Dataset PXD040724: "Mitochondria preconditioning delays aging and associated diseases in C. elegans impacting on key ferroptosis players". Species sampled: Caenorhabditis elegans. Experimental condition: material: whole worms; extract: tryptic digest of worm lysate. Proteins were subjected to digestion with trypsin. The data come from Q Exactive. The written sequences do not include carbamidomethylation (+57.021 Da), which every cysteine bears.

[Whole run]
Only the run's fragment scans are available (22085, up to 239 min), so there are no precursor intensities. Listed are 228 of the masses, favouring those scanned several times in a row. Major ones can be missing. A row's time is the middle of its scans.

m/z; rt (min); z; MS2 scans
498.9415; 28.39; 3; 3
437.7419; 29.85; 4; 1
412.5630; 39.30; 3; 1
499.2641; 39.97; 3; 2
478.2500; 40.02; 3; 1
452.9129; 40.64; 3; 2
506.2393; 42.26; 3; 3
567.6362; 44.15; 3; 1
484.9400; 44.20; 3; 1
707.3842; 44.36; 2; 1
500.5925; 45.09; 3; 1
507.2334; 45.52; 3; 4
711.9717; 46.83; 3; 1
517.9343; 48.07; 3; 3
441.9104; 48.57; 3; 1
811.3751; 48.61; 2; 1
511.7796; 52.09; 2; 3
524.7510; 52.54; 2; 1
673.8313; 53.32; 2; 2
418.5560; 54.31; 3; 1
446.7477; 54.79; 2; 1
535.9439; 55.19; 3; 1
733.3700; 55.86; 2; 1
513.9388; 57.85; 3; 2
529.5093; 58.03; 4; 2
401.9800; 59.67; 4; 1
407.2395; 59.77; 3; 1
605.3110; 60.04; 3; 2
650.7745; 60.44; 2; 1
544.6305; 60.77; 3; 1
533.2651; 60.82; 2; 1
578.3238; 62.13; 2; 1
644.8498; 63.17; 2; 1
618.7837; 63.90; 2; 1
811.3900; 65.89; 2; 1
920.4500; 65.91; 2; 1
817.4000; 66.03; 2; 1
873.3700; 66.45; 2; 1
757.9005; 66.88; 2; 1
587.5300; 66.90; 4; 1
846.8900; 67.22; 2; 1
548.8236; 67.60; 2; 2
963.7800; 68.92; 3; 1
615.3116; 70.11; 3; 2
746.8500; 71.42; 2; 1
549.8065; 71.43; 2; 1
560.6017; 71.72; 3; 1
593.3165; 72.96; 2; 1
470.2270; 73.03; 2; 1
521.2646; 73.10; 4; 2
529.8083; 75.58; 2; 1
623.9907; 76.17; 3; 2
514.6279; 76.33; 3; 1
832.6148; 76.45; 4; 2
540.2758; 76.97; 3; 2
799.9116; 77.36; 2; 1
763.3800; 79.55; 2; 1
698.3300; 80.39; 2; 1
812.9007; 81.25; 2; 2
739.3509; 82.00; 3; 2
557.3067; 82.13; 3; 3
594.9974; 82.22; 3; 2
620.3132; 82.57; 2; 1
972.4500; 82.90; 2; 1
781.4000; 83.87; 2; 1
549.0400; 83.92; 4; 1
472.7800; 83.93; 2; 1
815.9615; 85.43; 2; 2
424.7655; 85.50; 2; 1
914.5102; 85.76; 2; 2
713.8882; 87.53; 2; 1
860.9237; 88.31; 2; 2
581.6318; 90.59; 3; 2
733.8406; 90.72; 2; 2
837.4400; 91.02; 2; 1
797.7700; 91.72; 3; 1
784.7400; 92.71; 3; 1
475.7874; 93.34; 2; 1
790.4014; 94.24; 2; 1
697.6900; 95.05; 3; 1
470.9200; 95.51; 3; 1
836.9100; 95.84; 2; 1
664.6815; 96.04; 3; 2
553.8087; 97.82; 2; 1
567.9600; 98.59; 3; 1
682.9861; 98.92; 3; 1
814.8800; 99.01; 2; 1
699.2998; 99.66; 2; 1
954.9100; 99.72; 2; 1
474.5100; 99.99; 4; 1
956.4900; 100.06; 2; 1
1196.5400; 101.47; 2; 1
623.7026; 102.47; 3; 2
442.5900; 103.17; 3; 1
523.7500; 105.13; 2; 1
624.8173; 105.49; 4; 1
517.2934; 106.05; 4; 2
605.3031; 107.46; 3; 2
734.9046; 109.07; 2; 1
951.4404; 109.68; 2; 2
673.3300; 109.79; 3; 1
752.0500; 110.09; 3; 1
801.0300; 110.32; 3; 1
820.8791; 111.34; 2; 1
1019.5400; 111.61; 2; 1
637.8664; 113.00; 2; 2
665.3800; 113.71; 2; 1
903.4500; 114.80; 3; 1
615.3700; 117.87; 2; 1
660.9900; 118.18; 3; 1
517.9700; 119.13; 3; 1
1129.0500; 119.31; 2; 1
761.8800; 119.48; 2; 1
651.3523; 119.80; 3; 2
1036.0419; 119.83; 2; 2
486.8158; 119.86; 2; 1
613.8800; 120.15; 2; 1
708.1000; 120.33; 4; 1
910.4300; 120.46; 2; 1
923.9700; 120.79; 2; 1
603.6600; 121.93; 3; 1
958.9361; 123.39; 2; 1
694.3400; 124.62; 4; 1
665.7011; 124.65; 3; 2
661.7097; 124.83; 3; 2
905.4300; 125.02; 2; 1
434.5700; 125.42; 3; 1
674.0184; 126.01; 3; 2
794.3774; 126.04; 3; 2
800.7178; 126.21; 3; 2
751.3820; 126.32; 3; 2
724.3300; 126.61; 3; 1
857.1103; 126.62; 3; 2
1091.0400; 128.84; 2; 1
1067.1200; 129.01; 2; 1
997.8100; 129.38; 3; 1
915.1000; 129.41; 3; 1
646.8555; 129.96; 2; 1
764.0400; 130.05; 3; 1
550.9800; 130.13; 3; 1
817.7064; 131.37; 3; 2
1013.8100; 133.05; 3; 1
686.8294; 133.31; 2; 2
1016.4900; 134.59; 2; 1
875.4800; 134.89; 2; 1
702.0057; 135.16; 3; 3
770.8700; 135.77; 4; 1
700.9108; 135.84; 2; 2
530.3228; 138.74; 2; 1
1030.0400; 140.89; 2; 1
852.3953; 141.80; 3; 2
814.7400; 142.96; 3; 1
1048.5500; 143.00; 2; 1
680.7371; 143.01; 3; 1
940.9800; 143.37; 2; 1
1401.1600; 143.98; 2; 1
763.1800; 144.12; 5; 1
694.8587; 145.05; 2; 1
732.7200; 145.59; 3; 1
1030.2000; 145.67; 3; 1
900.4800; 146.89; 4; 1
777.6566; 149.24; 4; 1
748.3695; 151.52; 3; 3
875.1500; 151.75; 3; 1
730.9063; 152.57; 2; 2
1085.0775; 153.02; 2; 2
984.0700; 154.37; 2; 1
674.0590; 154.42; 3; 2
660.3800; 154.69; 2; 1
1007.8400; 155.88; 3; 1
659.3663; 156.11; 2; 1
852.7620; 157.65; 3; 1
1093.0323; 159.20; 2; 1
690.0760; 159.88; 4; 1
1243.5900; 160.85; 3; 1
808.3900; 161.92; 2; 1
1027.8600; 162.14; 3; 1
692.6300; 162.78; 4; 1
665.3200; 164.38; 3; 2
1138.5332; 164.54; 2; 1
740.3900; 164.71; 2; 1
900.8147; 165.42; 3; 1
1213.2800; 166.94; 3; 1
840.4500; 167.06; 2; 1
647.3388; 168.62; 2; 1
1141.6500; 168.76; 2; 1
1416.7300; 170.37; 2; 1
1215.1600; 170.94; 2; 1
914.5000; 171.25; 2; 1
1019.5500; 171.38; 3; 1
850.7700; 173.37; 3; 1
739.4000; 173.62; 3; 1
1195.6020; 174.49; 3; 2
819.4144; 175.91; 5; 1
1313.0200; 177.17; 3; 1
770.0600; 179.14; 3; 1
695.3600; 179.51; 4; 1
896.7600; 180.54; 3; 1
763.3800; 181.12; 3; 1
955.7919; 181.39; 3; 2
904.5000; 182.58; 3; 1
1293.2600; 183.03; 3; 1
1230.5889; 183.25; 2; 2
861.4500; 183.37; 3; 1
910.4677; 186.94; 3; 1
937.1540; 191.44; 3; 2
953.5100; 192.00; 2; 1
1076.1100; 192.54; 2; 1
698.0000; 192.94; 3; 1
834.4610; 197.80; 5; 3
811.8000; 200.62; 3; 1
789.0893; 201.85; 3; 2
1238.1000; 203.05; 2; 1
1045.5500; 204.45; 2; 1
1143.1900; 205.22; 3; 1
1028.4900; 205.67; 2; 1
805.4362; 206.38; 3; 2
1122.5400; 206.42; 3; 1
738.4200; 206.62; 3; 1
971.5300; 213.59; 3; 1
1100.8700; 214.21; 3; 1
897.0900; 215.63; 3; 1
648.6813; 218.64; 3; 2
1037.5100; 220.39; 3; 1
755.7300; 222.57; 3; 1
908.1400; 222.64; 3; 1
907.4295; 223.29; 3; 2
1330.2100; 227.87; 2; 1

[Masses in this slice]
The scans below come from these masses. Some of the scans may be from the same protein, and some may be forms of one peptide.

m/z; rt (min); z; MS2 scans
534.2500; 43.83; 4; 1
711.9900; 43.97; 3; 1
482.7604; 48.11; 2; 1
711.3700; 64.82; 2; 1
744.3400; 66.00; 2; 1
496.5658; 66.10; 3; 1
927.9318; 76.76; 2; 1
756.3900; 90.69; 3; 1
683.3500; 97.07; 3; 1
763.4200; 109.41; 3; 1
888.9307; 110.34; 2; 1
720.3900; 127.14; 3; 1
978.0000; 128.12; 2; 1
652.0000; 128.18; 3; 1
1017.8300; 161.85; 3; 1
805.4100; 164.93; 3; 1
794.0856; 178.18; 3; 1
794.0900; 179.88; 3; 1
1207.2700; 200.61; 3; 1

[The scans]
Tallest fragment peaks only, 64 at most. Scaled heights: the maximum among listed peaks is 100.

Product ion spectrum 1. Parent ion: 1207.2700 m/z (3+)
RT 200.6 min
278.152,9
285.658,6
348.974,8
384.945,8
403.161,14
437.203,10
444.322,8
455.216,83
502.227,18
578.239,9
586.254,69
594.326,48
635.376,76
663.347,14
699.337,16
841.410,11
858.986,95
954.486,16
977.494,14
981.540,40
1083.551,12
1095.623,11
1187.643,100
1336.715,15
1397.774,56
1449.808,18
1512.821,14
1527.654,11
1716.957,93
Leading candidate: QSNTLSNLISTCVANDVASMDPIPITNVTGNIMK as its M+1 isotope 35%; alternatively QSNTLSN(deam)LISTCVANDVASMDPIPITNVTGNIMK 10%; alternatively QSN(deam)TLSNLISTCVANDVASMDPIPITNVTGNIMK 10%
A deamidated peptide is hard to tell from a heavier isotope of the unmodified one.
From: Skp1-related protein (skr-7, G5EDY3), if the peptide is right
Marked peaks under the best match:
- 278.152: y_2
- 594.326: y_11²⁺
- 663.347: y_6
- 841.410: b_8-NH3
- 954.486: b_9-NH3
- 977.494: y_9
- 1187.643: y_11
- 1397.774: y_13
- 1512.821: y_14

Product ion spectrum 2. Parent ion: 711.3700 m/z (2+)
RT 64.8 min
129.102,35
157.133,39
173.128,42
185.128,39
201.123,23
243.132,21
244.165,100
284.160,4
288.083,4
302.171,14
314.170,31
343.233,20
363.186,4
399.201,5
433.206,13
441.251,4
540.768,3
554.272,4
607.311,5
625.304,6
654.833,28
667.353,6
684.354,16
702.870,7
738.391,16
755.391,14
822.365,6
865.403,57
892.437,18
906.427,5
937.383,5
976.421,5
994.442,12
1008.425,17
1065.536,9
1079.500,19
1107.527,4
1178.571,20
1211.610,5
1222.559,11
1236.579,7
Leading candidate: LPFTAHAPEDVPK 90%
From: NADP-dependent oxidoreductase domain-containing protein (exc-15, Q22352)
Marked peaks:
- 129.102: y_1-H2O
- 244.165: y_2
- 343.233: y_3
- 441.251: b_4-H2O
- 554.272: int PFTAH
- 625.304: int PFTAHA
- 654.833: y_12²⁺
- 667.353: b_6
- 684.354: y_6
- 702.870: precursor-NH3²⁺
- 738.391: b_7
- 755.391: y_7
- 892.437: y_8
- 1079.500: b_10
- 1178.571: b_11
- 1211.610: y_11

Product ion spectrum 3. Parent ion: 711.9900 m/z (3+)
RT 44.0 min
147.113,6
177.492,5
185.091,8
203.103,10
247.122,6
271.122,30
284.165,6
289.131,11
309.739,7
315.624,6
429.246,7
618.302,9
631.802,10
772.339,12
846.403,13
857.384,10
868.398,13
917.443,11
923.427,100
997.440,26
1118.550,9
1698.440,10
Leading candidate: CKPLEEDHKETLDFCGR 90%
From: T20D4.11-like domain-containing protein (CELE_D1086.3, O17725)
Marked peaks:
- 271.122: b_2-H2O
- 289.131: b_2
- 631.802: y_10²⁺
- 868.398: y_7
- 923.427: y_15²⁺
- 997.440: y_8

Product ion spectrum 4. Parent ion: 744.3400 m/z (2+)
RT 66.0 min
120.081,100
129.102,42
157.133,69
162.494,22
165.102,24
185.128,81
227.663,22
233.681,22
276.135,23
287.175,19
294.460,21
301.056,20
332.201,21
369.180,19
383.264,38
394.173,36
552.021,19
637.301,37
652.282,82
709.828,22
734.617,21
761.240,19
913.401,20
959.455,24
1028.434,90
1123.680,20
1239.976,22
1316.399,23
Leading candidate: ALFQDEFKDCSK 90%
From: T20D4.11-like domain-containing protein (CELE_D1086.3, O17725)
Marked peaks:
- 120.081: imm(F)
- 129.102: y_1-H2O
- 157.133: a_2
- 185.128: b_2
- 276.135: int FQ
- 332.201: b_3
- 394.173: y_3
- 637.301: y_5
- 652.282: y_10²⁺
- 913.401: y_7
- 1028.434: y_8

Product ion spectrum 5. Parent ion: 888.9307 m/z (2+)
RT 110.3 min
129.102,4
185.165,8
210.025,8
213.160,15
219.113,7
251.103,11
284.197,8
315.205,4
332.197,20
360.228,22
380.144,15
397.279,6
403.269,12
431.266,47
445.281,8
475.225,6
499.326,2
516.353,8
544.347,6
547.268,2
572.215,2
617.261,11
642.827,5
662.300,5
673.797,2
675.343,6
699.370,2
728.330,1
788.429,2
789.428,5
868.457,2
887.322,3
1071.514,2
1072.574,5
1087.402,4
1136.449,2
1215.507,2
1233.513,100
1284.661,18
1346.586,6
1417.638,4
Leading candidate: VLFAIPTDEEDEAAEK 90%
From: Skp1-related protein (skr-7, G5EDY3)
Marked peaks:
- 129.102: y_1-H2O
- 185.165: a_2
- 213.160: b_2
- 219.113: int FA
- 332.197: int LFA
- 360.228: b_3
- 403.269: a_4
- 431.266: b_4
- 445.281: int LFAI
- 516.353: a_5
- 544.347: b_5
- 547.268: y_5
- 572.215: int PTDEE
- 617.261: y_11²⁺
- 662.300: y_6
- 673.797: y_12²⁺
- 1136.449: y_10
- 1215.507: y_11-H2O
- 1233.513: y_11
- 1346.586: y_12
- 1417.638: y_13

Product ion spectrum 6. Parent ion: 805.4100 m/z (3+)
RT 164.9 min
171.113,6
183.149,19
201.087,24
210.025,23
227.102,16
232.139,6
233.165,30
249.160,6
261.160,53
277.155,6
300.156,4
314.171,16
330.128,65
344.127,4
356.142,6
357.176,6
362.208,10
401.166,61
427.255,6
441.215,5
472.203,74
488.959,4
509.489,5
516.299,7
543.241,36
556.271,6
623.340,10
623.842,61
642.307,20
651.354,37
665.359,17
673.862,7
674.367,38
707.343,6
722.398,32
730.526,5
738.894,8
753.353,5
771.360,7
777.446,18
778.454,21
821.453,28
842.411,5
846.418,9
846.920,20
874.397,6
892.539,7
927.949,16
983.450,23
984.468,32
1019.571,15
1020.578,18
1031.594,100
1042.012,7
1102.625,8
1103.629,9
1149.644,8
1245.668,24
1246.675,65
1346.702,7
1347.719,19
Leading candidate: (ac)-SAEAAAVEVQANEAPIVAPIMYK 99%
From: Skp1-related protein (skr-7, G5EDY3)
Marked peaks:
- 171.113: int AV
- 201.087: b_2
- 300.156: int AVE
- 330.128: b_3
- 357.176: int EVQ
- 401.166: b_4
- 441.215: y_3
- 472.203: b_5
- 516.299: y_9²⁺
- 543.241: b_6
- 642.307: b_7
- 651.354: y_5
- 722.398: y_6
- 771.360: b_8
- 821.453: y_7
- 1031.594: y_9
- 1102.625: y_10
- 1103.629: y_10+i

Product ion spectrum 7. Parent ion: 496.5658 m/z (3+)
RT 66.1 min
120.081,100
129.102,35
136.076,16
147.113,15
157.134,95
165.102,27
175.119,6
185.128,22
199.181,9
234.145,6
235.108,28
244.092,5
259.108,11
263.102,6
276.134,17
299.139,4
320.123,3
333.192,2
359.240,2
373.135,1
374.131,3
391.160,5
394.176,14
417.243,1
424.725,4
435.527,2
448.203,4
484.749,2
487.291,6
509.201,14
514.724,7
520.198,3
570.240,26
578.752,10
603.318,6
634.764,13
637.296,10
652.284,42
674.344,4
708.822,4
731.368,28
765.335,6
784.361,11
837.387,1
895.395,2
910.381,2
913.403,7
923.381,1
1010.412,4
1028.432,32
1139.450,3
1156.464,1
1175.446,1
The same neutral mass as scan 4, at another charge and at about the same time. The peaks in common include scan 4's b_2, y_3, y_5, y_7, y_8 and y_10²⁺.
Leading candidate: ALFQDEFKDCSK 99%
From: T20D4.11-like domain-containing protein (CELE_D1086.3, O17725)
Marked peaks:
- 120.081: imm(F)
- 129.102: y_1-H2O
- 147.113: y_1
- 157.134: a_2
- 185.128: b_2
- 234.145: y_2
- 244.092: int QD
- 276.134: int FQ
- 373.135: int QDE
- 391.160: int FQD
- 394.176: y_3
- 448.203: y_7-H2O²⁺
- 509.201: y_4
- 514.724: y_8²⁺
- 570.240: y_9-NH3²⁺
- 578.752: y_9²⁺
- 637.296: y_5
- 652.284: y_10²⁺
- 708.822: y_11²⁺
- 784.361: y_6
- 895.395: y_7-H2O
- 913.403: y_7
- 1010.412: y_8-H2O
- 1028.432: y_8
- 1139.450: y_9-NH3

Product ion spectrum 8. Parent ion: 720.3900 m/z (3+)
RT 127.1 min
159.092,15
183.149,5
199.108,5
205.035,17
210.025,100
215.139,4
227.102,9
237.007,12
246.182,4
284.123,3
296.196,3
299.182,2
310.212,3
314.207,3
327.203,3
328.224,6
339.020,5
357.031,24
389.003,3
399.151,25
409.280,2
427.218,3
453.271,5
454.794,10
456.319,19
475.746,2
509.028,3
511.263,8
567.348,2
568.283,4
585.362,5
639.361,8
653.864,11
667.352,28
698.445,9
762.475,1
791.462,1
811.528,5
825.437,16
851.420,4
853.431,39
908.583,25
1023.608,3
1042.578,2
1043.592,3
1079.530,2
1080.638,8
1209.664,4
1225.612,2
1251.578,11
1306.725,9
Leading candidate: AARPDGVWPEGDPLLEPIVK 99%
From: NADP-dependent oxidoreductase domain-containing protein (exc-15, Q22352)
Marked peaks:
- 159.092: imm(W)
- 199.108: int PE-CO
- 227.102: int PE
- 246.182: y_2
- 284.123: int PEG
- 299.182: b_3
- 310.212: int PIV
- 399.151: int PEGD
- 427.218: b_8²⁺
- 453.271: int PLLE
- 454.794: y_8²⁺
- 456.319: y_4
- 475.746: b_9²⁺
- 511.263: b_5
- 567.348: y_5-H2O
- 568.283: b_6
- 585.362: y_5
- 639.361: a_7
- 653.864: y_12²⁺
- 667.352: b_7
- 698.445: y_6
- 811.528: y_7
- 825.437: a_8
- 853.431: b_8
- 908.583: y_8
- 1023.608: y_9
- 1079.530: b_10
- 1080.638: y_10
- 1209.664: y_11
- 1251.578: b_12
- 1306.725: y_12

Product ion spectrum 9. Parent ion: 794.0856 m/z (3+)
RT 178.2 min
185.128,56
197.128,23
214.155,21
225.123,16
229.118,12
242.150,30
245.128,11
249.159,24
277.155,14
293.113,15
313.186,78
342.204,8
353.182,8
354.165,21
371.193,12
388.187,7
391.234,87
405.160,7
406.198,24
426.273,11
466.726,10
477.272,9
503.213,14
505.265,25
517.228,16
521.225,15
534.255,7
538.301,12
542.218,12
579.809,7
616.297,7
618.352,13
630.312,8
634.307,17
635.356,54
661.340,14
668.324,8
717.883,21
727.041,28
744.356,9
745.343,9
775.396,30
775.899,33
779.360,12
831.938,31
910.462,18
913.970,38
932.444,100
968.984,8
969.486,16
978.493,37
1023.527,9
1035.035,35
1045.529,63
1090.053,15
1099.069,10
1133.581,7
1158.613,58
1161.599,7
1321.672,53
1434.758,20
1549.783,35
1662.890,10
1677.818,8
Leading candidate: ALQLEYIDLYLIHCPFPFK 99%
From: NADP-dependent oxidoreductase domain-containing protein (exc-15, Q22352)
Marked peaks:
- 185.128: b_2
- 214.155: int LQ-CO
- 229.118: int ID
- 242.150: int LQ
- 245.128: int PF
- 277.155: y_2-NH3
- 293.113: int EY
- 313.186: b_3
- 342.204: int IDL
- 353.182: int QLE-H2O
- 371.193: int QLE
- 388.187: int LEY-H2O
- 391.234: y_3
- 405.160: int CPF
- 406.198: int LEY
- 426.273: b_4
- 466.726: y_7²⁺
- 505.265: int YIDL
- 521.225: int EYID
- 534.255: int QLEY
- 538.301: y_4
- 542.218: int HCPF
- 579.809: y_9²⁺
- 635.356: y_5
- 661.340: y_10²⁺
- 717.883: y_11²⁺
- 775.396: y_12²⁺
- 775.899: y_12²⁺+i
- 831.938: y_13²⁺
- 932.444: y_7
- 968.984: y_15-H2O²⁺
- 969.486: y_15-NH3²⁺
- 1035.035: b_17-H2O²⁺
- 1045.529: y_8
- 1090.053: y_17-NH3²⁺
- 1158.613: y_9
- 1321.672: y_10
- 1434.758: y_11
- 1549.783: y_12

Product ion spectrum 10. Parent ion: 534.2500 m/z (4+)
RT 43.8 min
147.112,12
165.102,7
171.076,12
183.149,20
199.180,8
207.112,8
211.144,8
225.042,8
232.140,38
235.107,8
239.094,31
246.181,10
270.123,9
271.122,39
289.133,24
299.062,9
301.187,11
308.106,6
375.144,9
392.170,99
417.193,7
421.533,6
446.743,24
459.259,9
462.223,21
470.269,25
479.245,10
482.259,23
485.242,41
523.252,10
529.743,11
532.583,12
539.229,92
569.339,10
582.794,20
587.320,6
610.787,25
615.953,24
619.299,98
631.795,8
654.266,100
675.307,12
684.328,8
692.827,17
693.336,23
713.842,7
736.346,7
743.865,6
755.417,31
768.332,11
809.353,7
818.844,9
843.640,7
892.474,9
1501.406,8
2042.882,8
Leading candidate: CKPLEEDHKETLDFCGR 90%
From: T20D4.11-like domain-containing protein (CELE_D1086.3, O17725)
Marked peaks:
- 183.149: int PL-CO
- 211.144: int PL
- 232.140: y_2
- 270.123: y_4²⁺
- 271.122: b_2-H2O
- 289.133: b_2
- 308.106: int FC
- 375.144: y_3-NH3
- 392.170: y_3
- 421.533: y_10³⁺
- 529.743: precursor-H2O⁴⁺
- 532.583: b_13³⁺
- 615.953: y_15³⁺
- 631.795: y_10²⁺
- 654.266: y_5
- 675.307: b_11-H2O²⁺
- 809.353: y_13-H2O²⁺

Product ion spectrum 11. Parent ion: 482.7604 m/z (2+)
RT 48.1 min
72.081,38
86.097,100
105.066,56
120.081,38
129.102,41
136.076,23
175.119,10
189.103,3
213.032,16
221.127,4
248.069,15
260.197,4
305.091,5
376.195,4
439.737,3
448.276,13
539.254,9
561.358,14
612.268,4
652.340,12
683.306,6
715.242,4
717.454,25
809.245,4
Leading candidate: SCGVITSLK 99%
From: T20D4.11-like domain-containing protein (CELE_D1086.3, O17725)
Marked peaks:
- 72.081: imm(V)
- 86.097: imm(L/I)
- 129.102: y_1-H2O
- 248.069: b_2
- 260.197: y_2
- 305.091: b_3
- 448.276: y_4
- 561.358: y_5
- 717.454: y_7
Further peaks fit a co-eluting peptide: RDPENAILYSNR [z=3] - y_1 175.119, y_3 376.195, y_4 539.254, y_5 652.340, b_6 683.306

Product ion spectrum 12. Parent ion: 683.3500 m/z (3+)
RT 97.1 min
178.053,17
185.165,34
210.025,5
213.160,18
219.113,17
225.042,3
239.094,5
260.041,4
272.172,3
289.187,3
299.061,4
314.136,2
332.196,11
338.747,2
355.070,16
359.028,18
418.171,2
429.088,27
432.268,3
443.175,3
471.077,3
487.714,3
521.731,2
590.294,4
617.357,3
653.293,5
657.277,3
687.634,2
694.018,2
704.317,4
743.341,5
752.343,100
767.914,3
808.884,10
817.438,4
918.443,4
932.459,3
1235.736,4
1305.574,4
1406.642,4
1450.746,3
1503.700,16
Leading candidate: VLFAIPTDEEDEAAEKAAK as its M+1 isotope 99%
From: Skp1-related protein (skr-7, G5EDY3)
Marked peaks:
- 185.165: a_2
- 213.160: b_2
- 219.113: int FA
- 289.187: y_3
- 314.136: int PTD
- 332.196: int LFA
- 443.175: int PTDE
- 617.357: y_6
- 653.293: y_12²⁺
- 743.341: y_14-H2O²⁺
- 752.343: y_14²⁺
- 808.884: y_15²⁺
- 817.438: y_8
- 932.459: y_9
- 1305.574: y_12
- 1406.642: y_13
- 1503.700: y_14

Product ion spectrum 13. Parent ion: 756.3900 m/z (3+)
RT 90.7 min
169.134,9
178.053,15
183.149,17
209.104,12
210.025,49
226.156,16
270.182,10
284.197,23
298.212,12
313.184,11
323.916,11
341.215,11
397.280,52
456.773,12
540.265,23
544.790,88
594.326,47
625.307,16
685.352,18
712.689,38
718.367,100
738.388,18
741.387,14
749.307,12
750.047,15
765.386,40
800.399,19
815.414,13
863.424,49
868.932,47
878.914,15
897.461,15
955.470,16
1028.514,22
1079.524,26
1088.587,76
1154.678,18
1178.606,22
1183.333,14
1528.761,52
Leading candidate: LPFTAHAPEDVPKCVESQLK as its M+1 isotope 90%
From: NADP-dependent oxidoreductase domain-containing protein (exc-15, Q22352)
Marked peaks:
- 183.149: a_2
- 209.104: int AH
- 226.156: int PK
- 540.265: b_10²⁺
- 544.790: y_9²⁺
- 594.326: y_10²⁺
- 625.307: int PFTAHA
- 738.388: b_7
- 750.047: precursor-H2O³⁺
- 800.399: y_14²⁺
- 863.424: y_7
- 868.932: y_15²⁺
- 1028.514: y_18²⁺
- 1079.524: b_10
- 1088.587: y_9
- 1178.606: b_11
- 1528.761: y_13

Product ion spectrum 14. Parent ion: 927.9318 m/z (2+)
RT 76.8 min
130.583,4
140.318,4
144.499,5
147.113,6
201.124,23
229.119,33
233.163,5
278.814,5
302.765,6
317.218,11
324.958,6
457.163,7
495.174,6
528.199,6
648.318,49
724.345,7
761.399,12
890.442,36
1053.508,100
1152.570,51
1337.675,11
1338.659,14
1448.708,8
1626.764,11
Leading candidate: VESSDGQVYEISDEAVK 99%
From: Skp1-related protein (skr-7, G5EDY3)
Marked peaks:
- 147.113: y_1
- 201.124: a_2
- 229.119: b_2
- 317.218: y_3
- 648.318: y_6
- 761.399: y_7
- 890.442: y_8
- 1053.508: y_9
- 1152.570: y_10
- 1337.675: y_12
- 1626.764: y_15

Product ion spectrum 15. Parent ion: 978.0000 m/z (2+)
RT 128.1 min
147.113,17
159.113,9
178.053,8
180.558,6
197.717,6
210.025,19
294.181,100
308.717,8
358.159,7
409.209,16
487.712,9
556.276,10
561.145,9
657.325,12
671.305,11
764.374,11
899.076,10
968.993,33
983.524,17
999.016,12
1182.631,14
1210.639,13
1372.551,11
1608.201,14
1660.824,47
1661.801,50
Leading candidate: SVSPDRIVENISTFDFK as its M+1 isotope 90%
From: NADP-dependent oxidoreductase domain-containing protein (exc-15, Q22352)
Marked peaks:
- 147.113: y_1
- 159.113: a_2
- 294.181: y_2
- 409.209: y_3
- 556.276: y_4
- 657.325: y_5
- 968.993: precursor-NH3²⁺
- 983.524: b_9
- 1210.639: b_11
- 1660.824: b_15

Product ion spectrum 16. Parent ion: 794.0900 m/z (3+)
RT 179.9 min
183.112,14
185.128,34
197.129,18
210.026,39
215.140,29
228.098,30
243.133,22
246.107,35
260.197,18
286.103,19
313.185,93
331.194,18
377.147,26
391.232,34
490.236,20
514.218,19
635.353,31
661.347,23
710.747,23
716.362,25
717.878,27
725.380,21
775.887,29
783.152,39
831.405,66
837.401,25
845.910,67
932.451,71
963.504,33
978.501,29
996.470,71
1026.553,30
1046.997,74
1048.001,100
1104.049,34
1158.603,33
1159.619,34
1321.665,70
Same precursor as scan 9, but 2 min later. The peaks in common include scan 9's b_3, y_3, y_5, y_7, y_9, y_10, y_10²⁺ and y_11²⁺.
Leading candidate: ALQLEYIDLYLIHCPFPFK 90%
From: NADP-dependent oxidoreductase domain-containing protein (exc-15, Q22352)
Marked peaks:
- 185.128: b_2
- 313.185: b_3
- 391.232: y_3
- 635.353: y_5
- 661.347: y_10²⁺
- 717.878: y_11²⁺
- 932.451: y_7
- 1158.603: y_9
- 1321.665: y_10

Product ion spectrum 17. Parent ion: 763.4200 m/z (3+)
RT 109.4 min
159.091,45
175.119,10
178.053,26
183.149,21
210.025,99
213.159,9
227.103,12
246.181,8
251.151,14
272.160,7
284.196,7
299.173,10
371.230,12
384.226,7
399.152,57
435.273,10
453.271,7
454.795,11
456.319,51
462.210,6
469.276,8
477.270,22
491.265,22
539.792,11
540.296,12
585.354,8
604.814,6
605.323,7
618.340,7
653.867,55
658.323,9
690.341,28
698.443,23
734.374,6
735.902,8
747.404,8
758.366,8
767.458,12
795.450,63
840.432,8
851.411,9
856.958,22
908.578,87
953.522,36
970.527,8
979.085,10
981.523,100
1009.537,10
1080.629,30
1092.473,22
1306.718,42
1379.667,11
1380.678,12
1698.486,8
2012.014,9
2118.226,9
Leading candidate: KAARPDGVWPEGDPLLEPIVK as its M+1 isotope 90%
From: NADP-dependent oxidoreductase domain-containing protein (exc-15, Q22352)
Marked peaks:
- 159.091: imm(W)
- 213.159: int IV
- 227.103: int PE
- 246.181: y_2
- 399.152: int PEGD
- 453.271: int PLLE
- 454.795: y_8²⁺
- 456.319: y_4
- 491.265: b_9²⁺
- 539.792: b_10²⁺
- 540.296: b_10²⁺+i
- 585.354: y_5
- 653.867: y_12²⁺
- 690.341: b_13²⁺
- 698.443: y_6
- 795.450: b_8
- 908.578: y_8
- 981.523: b_9
- 1080.629: y_10
- 1306.718: y_12
- 1379.667: b_13
- 1380.678: b_13+i

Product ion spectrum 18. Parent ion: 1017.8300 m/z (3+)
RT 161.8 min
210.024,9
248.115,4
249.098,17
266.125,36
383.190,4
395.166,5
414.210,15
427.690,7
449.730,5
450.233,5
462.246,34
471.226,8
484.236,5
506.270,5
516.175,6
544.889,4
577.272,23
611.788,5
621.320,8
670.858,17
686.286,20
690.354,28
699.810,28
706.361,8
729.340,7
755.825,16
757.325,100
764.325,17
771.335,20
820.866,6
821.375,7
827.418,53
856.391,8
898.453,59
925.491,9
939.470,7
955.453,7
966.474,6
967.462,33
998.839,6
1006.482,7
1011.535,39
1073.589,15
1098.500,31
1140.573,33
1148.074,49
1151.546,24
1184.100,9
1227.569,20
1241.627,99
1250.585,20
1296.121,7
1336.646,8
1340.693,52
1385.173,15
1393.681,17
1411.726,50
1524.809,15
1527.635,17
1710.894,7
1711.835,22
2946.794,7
Leading candidate: HQEGSFAPLMENGELAVTEIAHIDTWR 99%
From: NADP-dependent oxidoreductase domain-containing protein (exc-15, Q22352)
Marked peaks:
- 248.115: b_2-H2O
- 249.098: b_2-NH3
- 266.125: b_2
- 395.166: b_3
- 414.210: y_6²⁺
- 427.690: b_8²⁺
- 449.730: y_7²⁺
- 450.233: y_7²⁺+i
- 462.246: y_3
- 471.226: int PLME
- 484.236: b_9²⁺
- 506.270: y_8²⁺
- 577.272: y_4
- 621.320: y_10²⁺
- 670.858: y_11²⁺
- 686.286: b_6
- 690.354: y_5
- 699.810: b_13²⁺
- 706.361: y_12²⁺
- 755.825: b_14-NH3²⁺
- 757.325: b_7
- 764.325: b_14²⁺
- 820.866: b_15²⁺
- 821.375: b_15²⁺+i
- 827.418: y_6
- 856.391: b_16²⁺
- 898.453: y_7
- 939.470: a_9
- 967.462: b_9
- 1011.535: y_8
- 1098.500: b_10
- 1140.573: y_9
- 1148.074: y_20²⁺
- 1241.627: y_10
- 1340.693: y_11
- 1385.173: y_25-NH3²⁺
- 1393.681: y_25²⁺
- 1411.726: y_12
- 1524.809: y_13
- 1527.635: b_14
- 1710.894: y_15

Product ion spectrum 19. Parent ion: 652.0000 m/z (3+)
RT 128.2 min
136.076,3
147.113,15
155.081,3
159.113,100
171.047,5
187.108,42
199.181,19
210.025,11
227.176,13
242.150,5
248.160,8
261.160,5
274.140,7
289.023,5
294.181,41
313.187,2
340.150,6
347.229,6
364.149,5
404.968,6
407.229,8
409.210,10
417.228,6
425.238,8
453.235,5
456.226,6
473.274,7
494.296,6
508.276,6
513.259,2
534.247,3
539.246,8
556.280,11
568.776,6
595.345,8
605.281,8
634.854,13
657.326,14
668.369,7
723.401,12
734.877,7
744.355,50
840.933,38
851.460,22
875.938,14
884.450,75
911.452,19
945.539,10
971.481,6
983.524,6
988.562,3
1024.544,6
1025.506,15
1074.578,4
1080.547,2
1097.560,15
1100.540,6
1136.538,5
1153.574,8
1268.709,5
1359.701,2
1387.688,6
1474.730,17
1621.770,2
Leading candidate: SVSPDRIVENISTFDFK 99%
From: NADP-dependent oxidoreductase domain-containing protein (exc-15, Q22352)
Marked peaks:
- 147.113: y_1
- 159.113: a_2
- 187.108: b_2
- 274.140: b_3
- 294.181: y_2
- 364.149: int TFD
- 409.210: y_3
- 539.246: y_4-NH3
- 556.280: y_4
- 657.326: y_5
- 744.355: y_6
- 840.933: y_14²⁺
- 875.938: y_15-NH3²⁺
- 884.450: y_15²⁺
- 971.481: y_8
- 983.524: b_9
- 1097.560: b_10

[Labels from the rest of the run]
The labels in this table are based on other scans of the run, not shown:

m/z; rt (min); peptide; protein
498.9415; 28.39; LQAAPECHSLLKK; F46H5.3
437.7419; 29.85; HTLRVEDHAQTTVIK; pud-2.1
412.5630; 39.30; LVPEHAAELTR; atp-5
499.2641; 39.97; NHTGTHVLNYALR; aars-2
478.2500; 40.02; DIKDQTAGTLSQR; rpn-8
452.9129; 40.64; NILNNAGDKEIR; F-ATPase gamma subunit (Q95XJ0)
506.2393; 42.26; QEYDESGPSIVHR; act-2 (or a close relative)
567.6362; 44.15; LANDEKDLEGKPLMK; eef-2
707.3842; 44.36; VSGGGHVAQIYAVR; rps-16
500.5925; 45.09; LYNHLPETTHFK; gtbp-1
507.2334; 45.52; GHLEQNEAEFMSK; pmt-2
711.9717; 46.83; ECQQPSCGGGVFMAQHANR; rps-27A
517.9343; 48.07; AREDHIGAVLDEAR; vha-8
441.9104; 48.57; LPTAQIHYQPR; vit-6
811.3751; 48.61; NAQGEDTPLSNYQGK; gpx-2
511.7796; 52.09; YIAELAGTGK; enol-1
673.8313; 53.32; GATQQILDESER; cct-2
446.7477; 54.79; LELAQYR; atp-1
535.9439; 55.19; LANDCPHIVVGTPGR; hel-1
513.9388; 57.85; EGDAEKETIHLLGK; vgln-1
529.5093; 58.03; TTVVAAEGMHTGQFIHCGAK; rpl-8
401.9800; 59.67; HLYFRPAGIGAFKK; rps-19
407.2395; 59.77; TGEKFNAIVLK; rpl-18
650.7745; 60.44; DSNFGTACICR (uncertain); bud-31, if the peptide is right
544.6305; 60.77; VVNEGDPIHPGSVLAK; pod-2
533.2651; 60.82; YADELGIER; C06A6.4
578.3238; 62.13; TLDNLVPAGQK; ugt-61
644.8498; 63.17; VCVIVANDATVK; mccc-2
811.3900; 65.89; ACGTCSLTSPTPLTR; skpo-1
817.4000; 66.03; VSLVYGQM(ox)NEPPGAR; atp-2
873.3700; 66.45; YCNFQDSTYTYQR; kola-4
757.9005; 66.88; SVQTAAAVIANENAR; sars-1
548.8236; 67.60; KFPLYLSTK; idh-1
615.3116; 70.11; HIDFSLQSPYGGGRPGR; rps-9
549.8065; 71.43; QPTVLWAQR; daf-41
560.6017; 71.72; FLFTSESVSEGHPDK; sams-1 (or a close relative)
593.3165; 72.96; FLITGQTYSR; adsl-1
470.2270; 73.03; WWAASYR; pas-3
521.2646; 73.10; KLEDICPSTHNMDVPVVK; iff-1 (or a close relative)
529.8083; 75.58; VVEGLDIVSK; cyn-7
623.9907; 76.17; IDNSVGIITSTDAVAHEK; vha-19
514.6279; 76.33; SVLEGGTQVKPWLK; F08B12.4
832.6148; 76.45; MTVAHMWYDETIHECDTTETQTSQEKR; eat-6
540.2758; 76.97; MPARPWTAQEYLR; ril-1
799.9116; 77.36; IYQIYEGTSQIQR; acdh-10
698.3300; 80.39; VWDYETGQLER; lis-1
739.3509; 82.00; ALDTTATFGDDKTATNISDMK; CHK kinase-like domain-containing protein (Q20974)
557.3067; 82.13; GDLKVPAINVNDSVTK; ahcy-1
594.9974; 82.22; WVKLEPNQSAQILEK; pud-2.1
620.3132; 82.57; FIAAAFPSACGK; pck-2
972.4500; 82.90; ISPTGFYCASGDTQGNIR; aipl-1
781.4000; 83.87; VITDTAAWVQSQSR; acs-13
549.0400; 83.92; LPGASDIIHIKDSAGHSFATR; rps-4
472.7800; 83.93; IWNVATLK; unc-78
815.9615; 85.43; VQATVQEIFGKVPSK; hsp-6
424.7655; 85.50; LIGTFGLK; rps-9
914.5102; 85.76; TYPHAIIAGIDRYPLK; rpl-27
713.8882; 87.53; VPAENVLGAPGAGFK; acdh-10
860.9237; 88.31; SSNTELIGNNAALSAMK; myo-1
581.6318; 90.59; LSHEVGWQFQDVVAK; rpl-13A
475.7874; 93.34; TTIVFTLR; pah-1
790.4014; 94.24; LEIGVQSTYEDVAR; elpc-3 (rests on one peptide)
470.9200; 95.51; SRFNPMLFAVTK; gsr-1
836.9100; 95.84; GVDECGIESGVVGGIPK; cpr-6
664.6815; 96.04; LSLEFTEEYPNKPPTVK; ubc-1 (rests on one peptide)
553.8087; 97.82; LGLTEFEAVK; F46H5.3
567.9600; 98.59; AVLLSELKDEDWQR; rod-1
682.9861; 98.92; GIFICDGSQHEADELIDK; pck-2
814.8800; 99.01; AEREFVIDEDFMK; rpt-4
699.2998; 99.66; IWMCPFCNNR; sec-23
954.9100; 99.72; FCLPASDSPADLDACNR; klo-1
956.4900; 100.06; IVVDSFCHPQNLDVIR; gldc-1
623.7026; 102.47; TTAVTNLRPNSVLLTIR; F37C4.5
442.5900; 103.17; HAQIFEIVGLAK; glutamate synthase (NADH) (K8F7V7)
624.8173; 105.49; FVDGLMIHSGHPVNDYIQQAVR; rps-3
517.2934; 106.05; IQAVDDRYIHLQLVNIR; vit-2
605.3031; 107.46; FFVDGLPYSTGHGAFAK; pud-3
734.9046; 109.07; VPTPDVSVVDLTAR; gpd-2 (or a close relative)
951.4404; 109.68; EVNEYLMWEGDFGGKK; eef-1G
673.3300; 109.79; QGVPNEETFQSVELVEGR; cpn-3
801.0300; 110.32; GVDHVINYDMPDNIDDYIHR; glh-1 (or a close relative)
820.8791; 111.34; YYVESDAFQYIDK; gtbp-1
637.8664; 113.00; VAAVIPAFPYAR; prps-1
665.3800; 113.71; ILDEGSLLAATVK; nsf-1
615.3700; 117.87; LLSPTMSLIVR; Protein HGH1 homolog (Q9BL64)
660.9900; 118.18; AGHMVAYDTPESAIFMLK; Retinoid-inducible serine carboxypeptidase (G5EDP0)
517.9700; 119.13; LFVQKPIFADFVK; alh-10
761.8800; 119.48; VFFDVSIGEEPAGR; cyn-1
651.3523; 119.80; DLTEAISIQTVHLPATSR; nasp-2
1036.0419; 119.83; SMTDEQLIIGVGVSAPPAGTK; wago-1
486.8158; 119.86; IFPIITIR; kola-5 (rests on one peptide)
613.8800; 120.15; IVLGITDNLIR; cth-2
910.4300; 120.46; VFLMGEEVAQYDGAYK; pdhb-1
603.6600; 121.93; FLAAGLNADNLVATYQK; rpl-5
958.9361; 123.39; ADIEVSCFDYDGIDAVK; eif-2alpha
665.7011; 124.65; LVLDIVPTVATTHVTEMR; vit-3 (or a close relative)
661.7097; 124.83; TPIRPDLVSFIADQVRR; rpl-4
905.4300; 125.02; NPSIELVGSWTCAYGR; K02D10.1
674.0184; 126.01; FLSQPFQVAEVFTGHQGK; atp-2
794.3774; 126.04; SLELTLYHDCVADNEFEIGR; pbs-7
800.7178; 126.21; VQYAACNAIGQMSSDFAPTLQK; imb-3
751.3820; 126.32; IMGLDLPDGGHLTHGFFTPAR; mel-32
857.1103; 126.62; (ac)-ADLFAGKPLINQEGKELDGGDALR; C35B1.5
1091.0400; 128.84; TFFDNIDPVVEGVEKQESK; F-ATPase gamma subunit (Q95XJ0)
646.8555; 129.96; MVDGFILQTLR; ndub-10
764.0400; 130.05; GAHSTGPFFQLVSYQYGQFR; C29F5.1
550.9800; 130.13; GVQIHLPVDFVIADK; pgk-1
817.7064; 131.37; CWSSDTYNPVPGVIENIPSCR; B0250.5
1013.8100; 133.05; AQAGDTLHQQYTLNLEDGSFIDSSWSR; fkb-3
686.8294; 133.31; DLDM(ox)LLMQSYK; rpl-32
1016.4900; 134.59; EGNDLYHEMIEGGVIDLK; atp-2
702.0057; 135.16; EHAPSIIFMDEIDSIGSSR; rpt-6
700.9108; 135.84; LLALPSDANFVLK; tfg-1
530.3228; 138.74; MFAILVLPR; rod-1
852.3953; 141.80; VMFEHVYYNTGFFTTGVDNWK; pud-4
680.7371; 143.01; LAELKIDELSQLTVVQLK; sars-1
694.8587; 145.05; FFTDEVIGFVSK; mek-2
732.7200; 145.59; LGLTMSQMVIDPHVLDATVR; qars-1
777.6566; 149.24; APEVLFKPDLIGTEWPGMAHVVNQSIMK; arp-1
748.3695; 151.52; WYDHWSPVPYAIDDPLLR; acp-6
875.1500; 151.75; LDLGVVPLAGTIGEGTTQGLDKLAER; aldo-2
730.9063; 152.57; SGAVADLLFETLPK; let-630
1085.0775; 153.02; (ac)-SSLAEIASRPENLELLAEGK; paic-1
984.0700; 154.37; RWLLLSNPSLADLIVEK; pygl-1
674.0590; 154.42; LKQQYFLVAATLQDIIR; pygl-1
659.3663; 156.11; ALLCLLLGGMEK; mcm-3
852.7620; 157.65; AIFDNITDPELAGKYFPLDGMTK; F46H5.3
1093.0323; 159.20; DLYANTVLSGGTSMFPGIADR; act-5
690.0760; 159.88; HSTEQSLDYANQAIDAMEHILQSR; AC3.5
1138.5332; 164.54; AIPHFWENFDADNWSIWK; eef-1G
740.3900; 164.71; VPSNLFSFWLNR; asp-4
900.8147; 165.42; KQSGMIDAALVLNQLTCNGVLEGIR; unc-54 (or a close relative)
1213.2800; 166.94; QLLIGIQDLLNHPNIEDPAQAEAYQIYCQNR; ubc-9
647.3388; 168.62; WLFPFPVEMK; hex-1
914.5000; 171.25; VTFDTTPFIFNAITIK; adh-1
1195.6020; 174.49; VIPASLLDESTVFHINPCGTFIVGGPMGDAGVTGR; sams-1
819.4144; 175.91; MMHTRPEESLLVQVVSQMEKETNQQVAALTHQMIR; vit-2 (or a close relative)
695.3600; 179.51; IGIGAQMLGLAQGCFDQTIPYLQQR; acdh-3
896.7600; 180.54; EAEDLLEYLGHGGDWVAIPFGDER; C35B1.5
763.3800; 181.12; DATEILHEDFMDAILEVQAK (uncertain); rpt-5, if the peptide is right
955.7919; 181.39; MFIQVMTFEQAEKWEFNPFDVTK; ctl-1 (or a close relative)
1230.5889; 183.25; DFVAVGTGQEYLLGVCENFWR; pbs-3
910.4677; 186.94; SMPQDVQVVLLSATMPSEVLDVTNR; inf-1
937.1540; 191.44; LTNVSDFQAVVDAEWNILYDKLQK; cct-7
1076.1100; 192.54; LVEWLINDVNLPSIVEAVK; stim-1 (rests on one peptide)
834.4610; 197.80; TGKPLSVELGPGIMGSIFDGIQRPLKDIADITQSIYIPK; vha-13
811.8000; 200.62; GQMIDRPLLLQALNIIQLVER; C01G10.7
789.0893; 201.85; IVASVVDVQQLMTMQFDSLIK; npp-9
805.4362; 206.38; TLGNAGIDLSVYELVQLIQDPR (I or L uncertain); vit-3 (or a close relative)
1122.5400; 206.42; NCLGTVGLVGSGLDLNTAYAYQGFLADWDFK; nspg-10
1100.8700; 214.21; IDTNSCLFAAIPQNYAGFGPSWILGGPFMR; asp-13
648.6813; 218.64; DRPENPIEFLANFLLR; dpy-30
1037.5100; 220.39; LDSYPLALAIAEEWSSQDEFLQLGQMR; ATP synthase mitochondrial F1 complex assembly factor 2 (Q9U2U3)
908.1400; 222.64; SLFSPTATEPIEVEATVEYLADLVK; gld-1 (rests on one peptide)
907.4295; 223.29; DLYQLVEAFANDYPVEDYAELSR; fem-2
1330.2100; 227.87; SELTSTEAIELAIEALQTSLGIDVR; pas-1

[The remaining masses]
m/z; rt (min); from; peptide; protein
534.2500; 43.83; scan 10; CKPLEEDHKETLDFCGR; T20D4.11-like domain-containing protein (O17725)
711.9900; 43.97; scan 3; CKPLEEDHKETLDFCGR; T20D4.11-like domain-containing protein (O17725)
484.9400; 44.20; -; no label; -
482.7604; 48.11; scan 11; SCGVITSLK; T20D4.11-like domain-containing protein (O17725)
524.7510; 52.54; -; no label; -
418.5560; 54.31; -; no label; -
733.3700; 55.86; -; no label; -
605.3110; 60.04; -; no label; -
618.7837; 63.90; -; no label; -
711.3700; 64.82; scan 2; LPFTAHAPEDVPK; exc-15
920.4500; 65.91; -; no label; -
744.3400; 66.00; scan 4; ALFQDEFKDCSK; T20D4.11-like domain-containing protein (O17725)
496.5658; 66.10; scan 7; ALFQDEFKDCSK; T20D4.11-like domain-containing protein (O17725)
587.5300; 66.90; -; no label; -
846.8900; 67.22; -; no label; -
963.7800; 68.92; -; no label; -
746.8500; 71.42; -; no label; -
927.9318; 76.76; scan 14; VESSDGQVYEISDEAVK; skr-7
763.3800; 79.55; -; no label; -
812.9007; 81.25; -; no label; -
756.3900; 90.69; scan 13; LPFTAHAPEDVPKCVESQLK as its M+1 isotope; exc-15
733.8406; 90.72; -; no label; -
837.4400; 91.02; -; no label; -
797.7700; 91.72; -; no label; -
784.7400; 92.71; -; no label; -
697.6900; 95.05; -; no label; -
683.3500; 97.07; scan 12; VLFAIPTDEEDEAAEKAAK as its M+1 isotope; skr-7
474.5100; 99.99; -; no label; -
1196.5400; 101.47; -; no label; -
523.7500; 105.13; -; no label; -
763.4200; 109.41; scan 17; KAARPDGVWPEGDPLLEPIVK as its M+1 isotope; exc-15
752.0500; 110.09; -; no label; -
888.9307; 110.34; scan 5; VLFAIPTDEEDEAAEK; skr-7
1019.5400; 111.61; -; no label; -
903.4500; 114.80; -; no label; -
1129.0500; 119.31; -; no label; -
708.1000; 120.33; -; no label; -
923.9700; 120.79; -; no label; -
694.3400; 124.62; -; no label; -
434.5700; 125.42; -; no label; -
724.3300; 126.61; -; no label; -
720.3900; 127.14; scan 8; AARPDGVWPEGDPLLEPIVK; exc-15
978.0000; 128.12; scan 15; SVSPDRIVENISTFDFK as its M+1 isotope; exc-15
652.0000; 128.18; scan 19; SVSPDRIVENISTFDFK; exc-15
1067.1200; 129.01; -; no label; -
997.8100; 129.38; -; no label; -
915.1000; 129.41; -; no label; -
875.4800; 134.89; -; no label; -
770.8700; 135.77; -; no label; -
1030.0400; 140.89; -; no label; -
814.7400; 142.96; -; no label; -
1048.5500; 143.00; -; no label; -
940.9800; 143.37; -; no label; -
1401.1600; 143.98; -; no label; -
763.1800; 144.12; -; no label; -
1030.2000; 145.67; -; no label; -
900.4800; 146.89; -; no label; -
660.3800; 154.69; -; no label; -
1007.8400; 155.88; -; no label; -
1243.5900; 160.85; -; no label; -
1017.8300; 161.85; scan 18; HQEGSFAPLMENGELAVTEIAHIDTWR; exc-15
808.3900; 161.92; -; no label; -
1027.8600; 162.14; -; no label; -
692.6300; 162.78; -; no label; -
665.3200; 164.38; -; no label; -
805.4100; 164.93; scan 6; (ac)-SAEAAAVEVQANEAPIVAPIMYK; skr-7
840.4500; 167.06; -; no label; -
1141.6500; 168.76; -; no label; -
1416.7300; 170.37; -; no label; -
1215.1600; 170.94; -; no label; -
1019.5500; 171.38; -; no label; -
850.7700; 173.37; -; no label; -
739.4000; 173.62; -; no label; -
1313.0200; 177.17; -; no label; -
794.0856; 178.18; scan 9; ALQLEYIDLYLIHCPFPFK; exc-15
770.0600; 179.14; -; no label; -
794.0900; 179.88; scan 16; ALQLEYIDLYLIHCPFPFK; exc-15
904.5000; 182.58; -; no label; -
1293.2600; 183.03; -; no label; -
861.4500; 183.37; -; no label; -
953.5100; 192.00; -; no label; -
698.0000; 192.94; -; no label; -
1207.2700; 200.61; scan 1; QSNTLSNLISTCVANDVASMDPIPITNVTGNIMK as its M+1 isotope (only a guess); skr-7, if the peptide is right
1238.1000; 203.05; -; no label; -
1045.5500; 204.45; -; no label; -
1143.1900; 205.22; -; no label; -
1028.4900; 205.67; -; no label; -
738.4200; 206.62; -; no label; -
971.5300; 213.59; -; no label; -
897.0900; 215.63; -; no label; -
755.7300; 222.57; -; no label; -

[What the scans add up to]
- Scans 2, 8, 9, 13, 15, 16, 17, 18 and 19: 7 peptides of NADP-dependent oxidoreductase domain-containing protein (exc-15, Q22352). These scans cover residues 81-146, 220-240 and 269-285 of its 333 residues.
- Scans 3, 4, 7, 10 and 11: 3 peptides of T20D4.11-like domain-containing protein (CELE_D1086.3, O17725). These scans cover residues 34-42 and 87-115 of its 194 residues.
- Scans 5, 6, 12 and 14: 4 peptides of Skp1-related protein (skr-7, G5EDY3). These scans cover residues 2-41 and 154-172 of its 194 residues. Scan 1 may belong here too.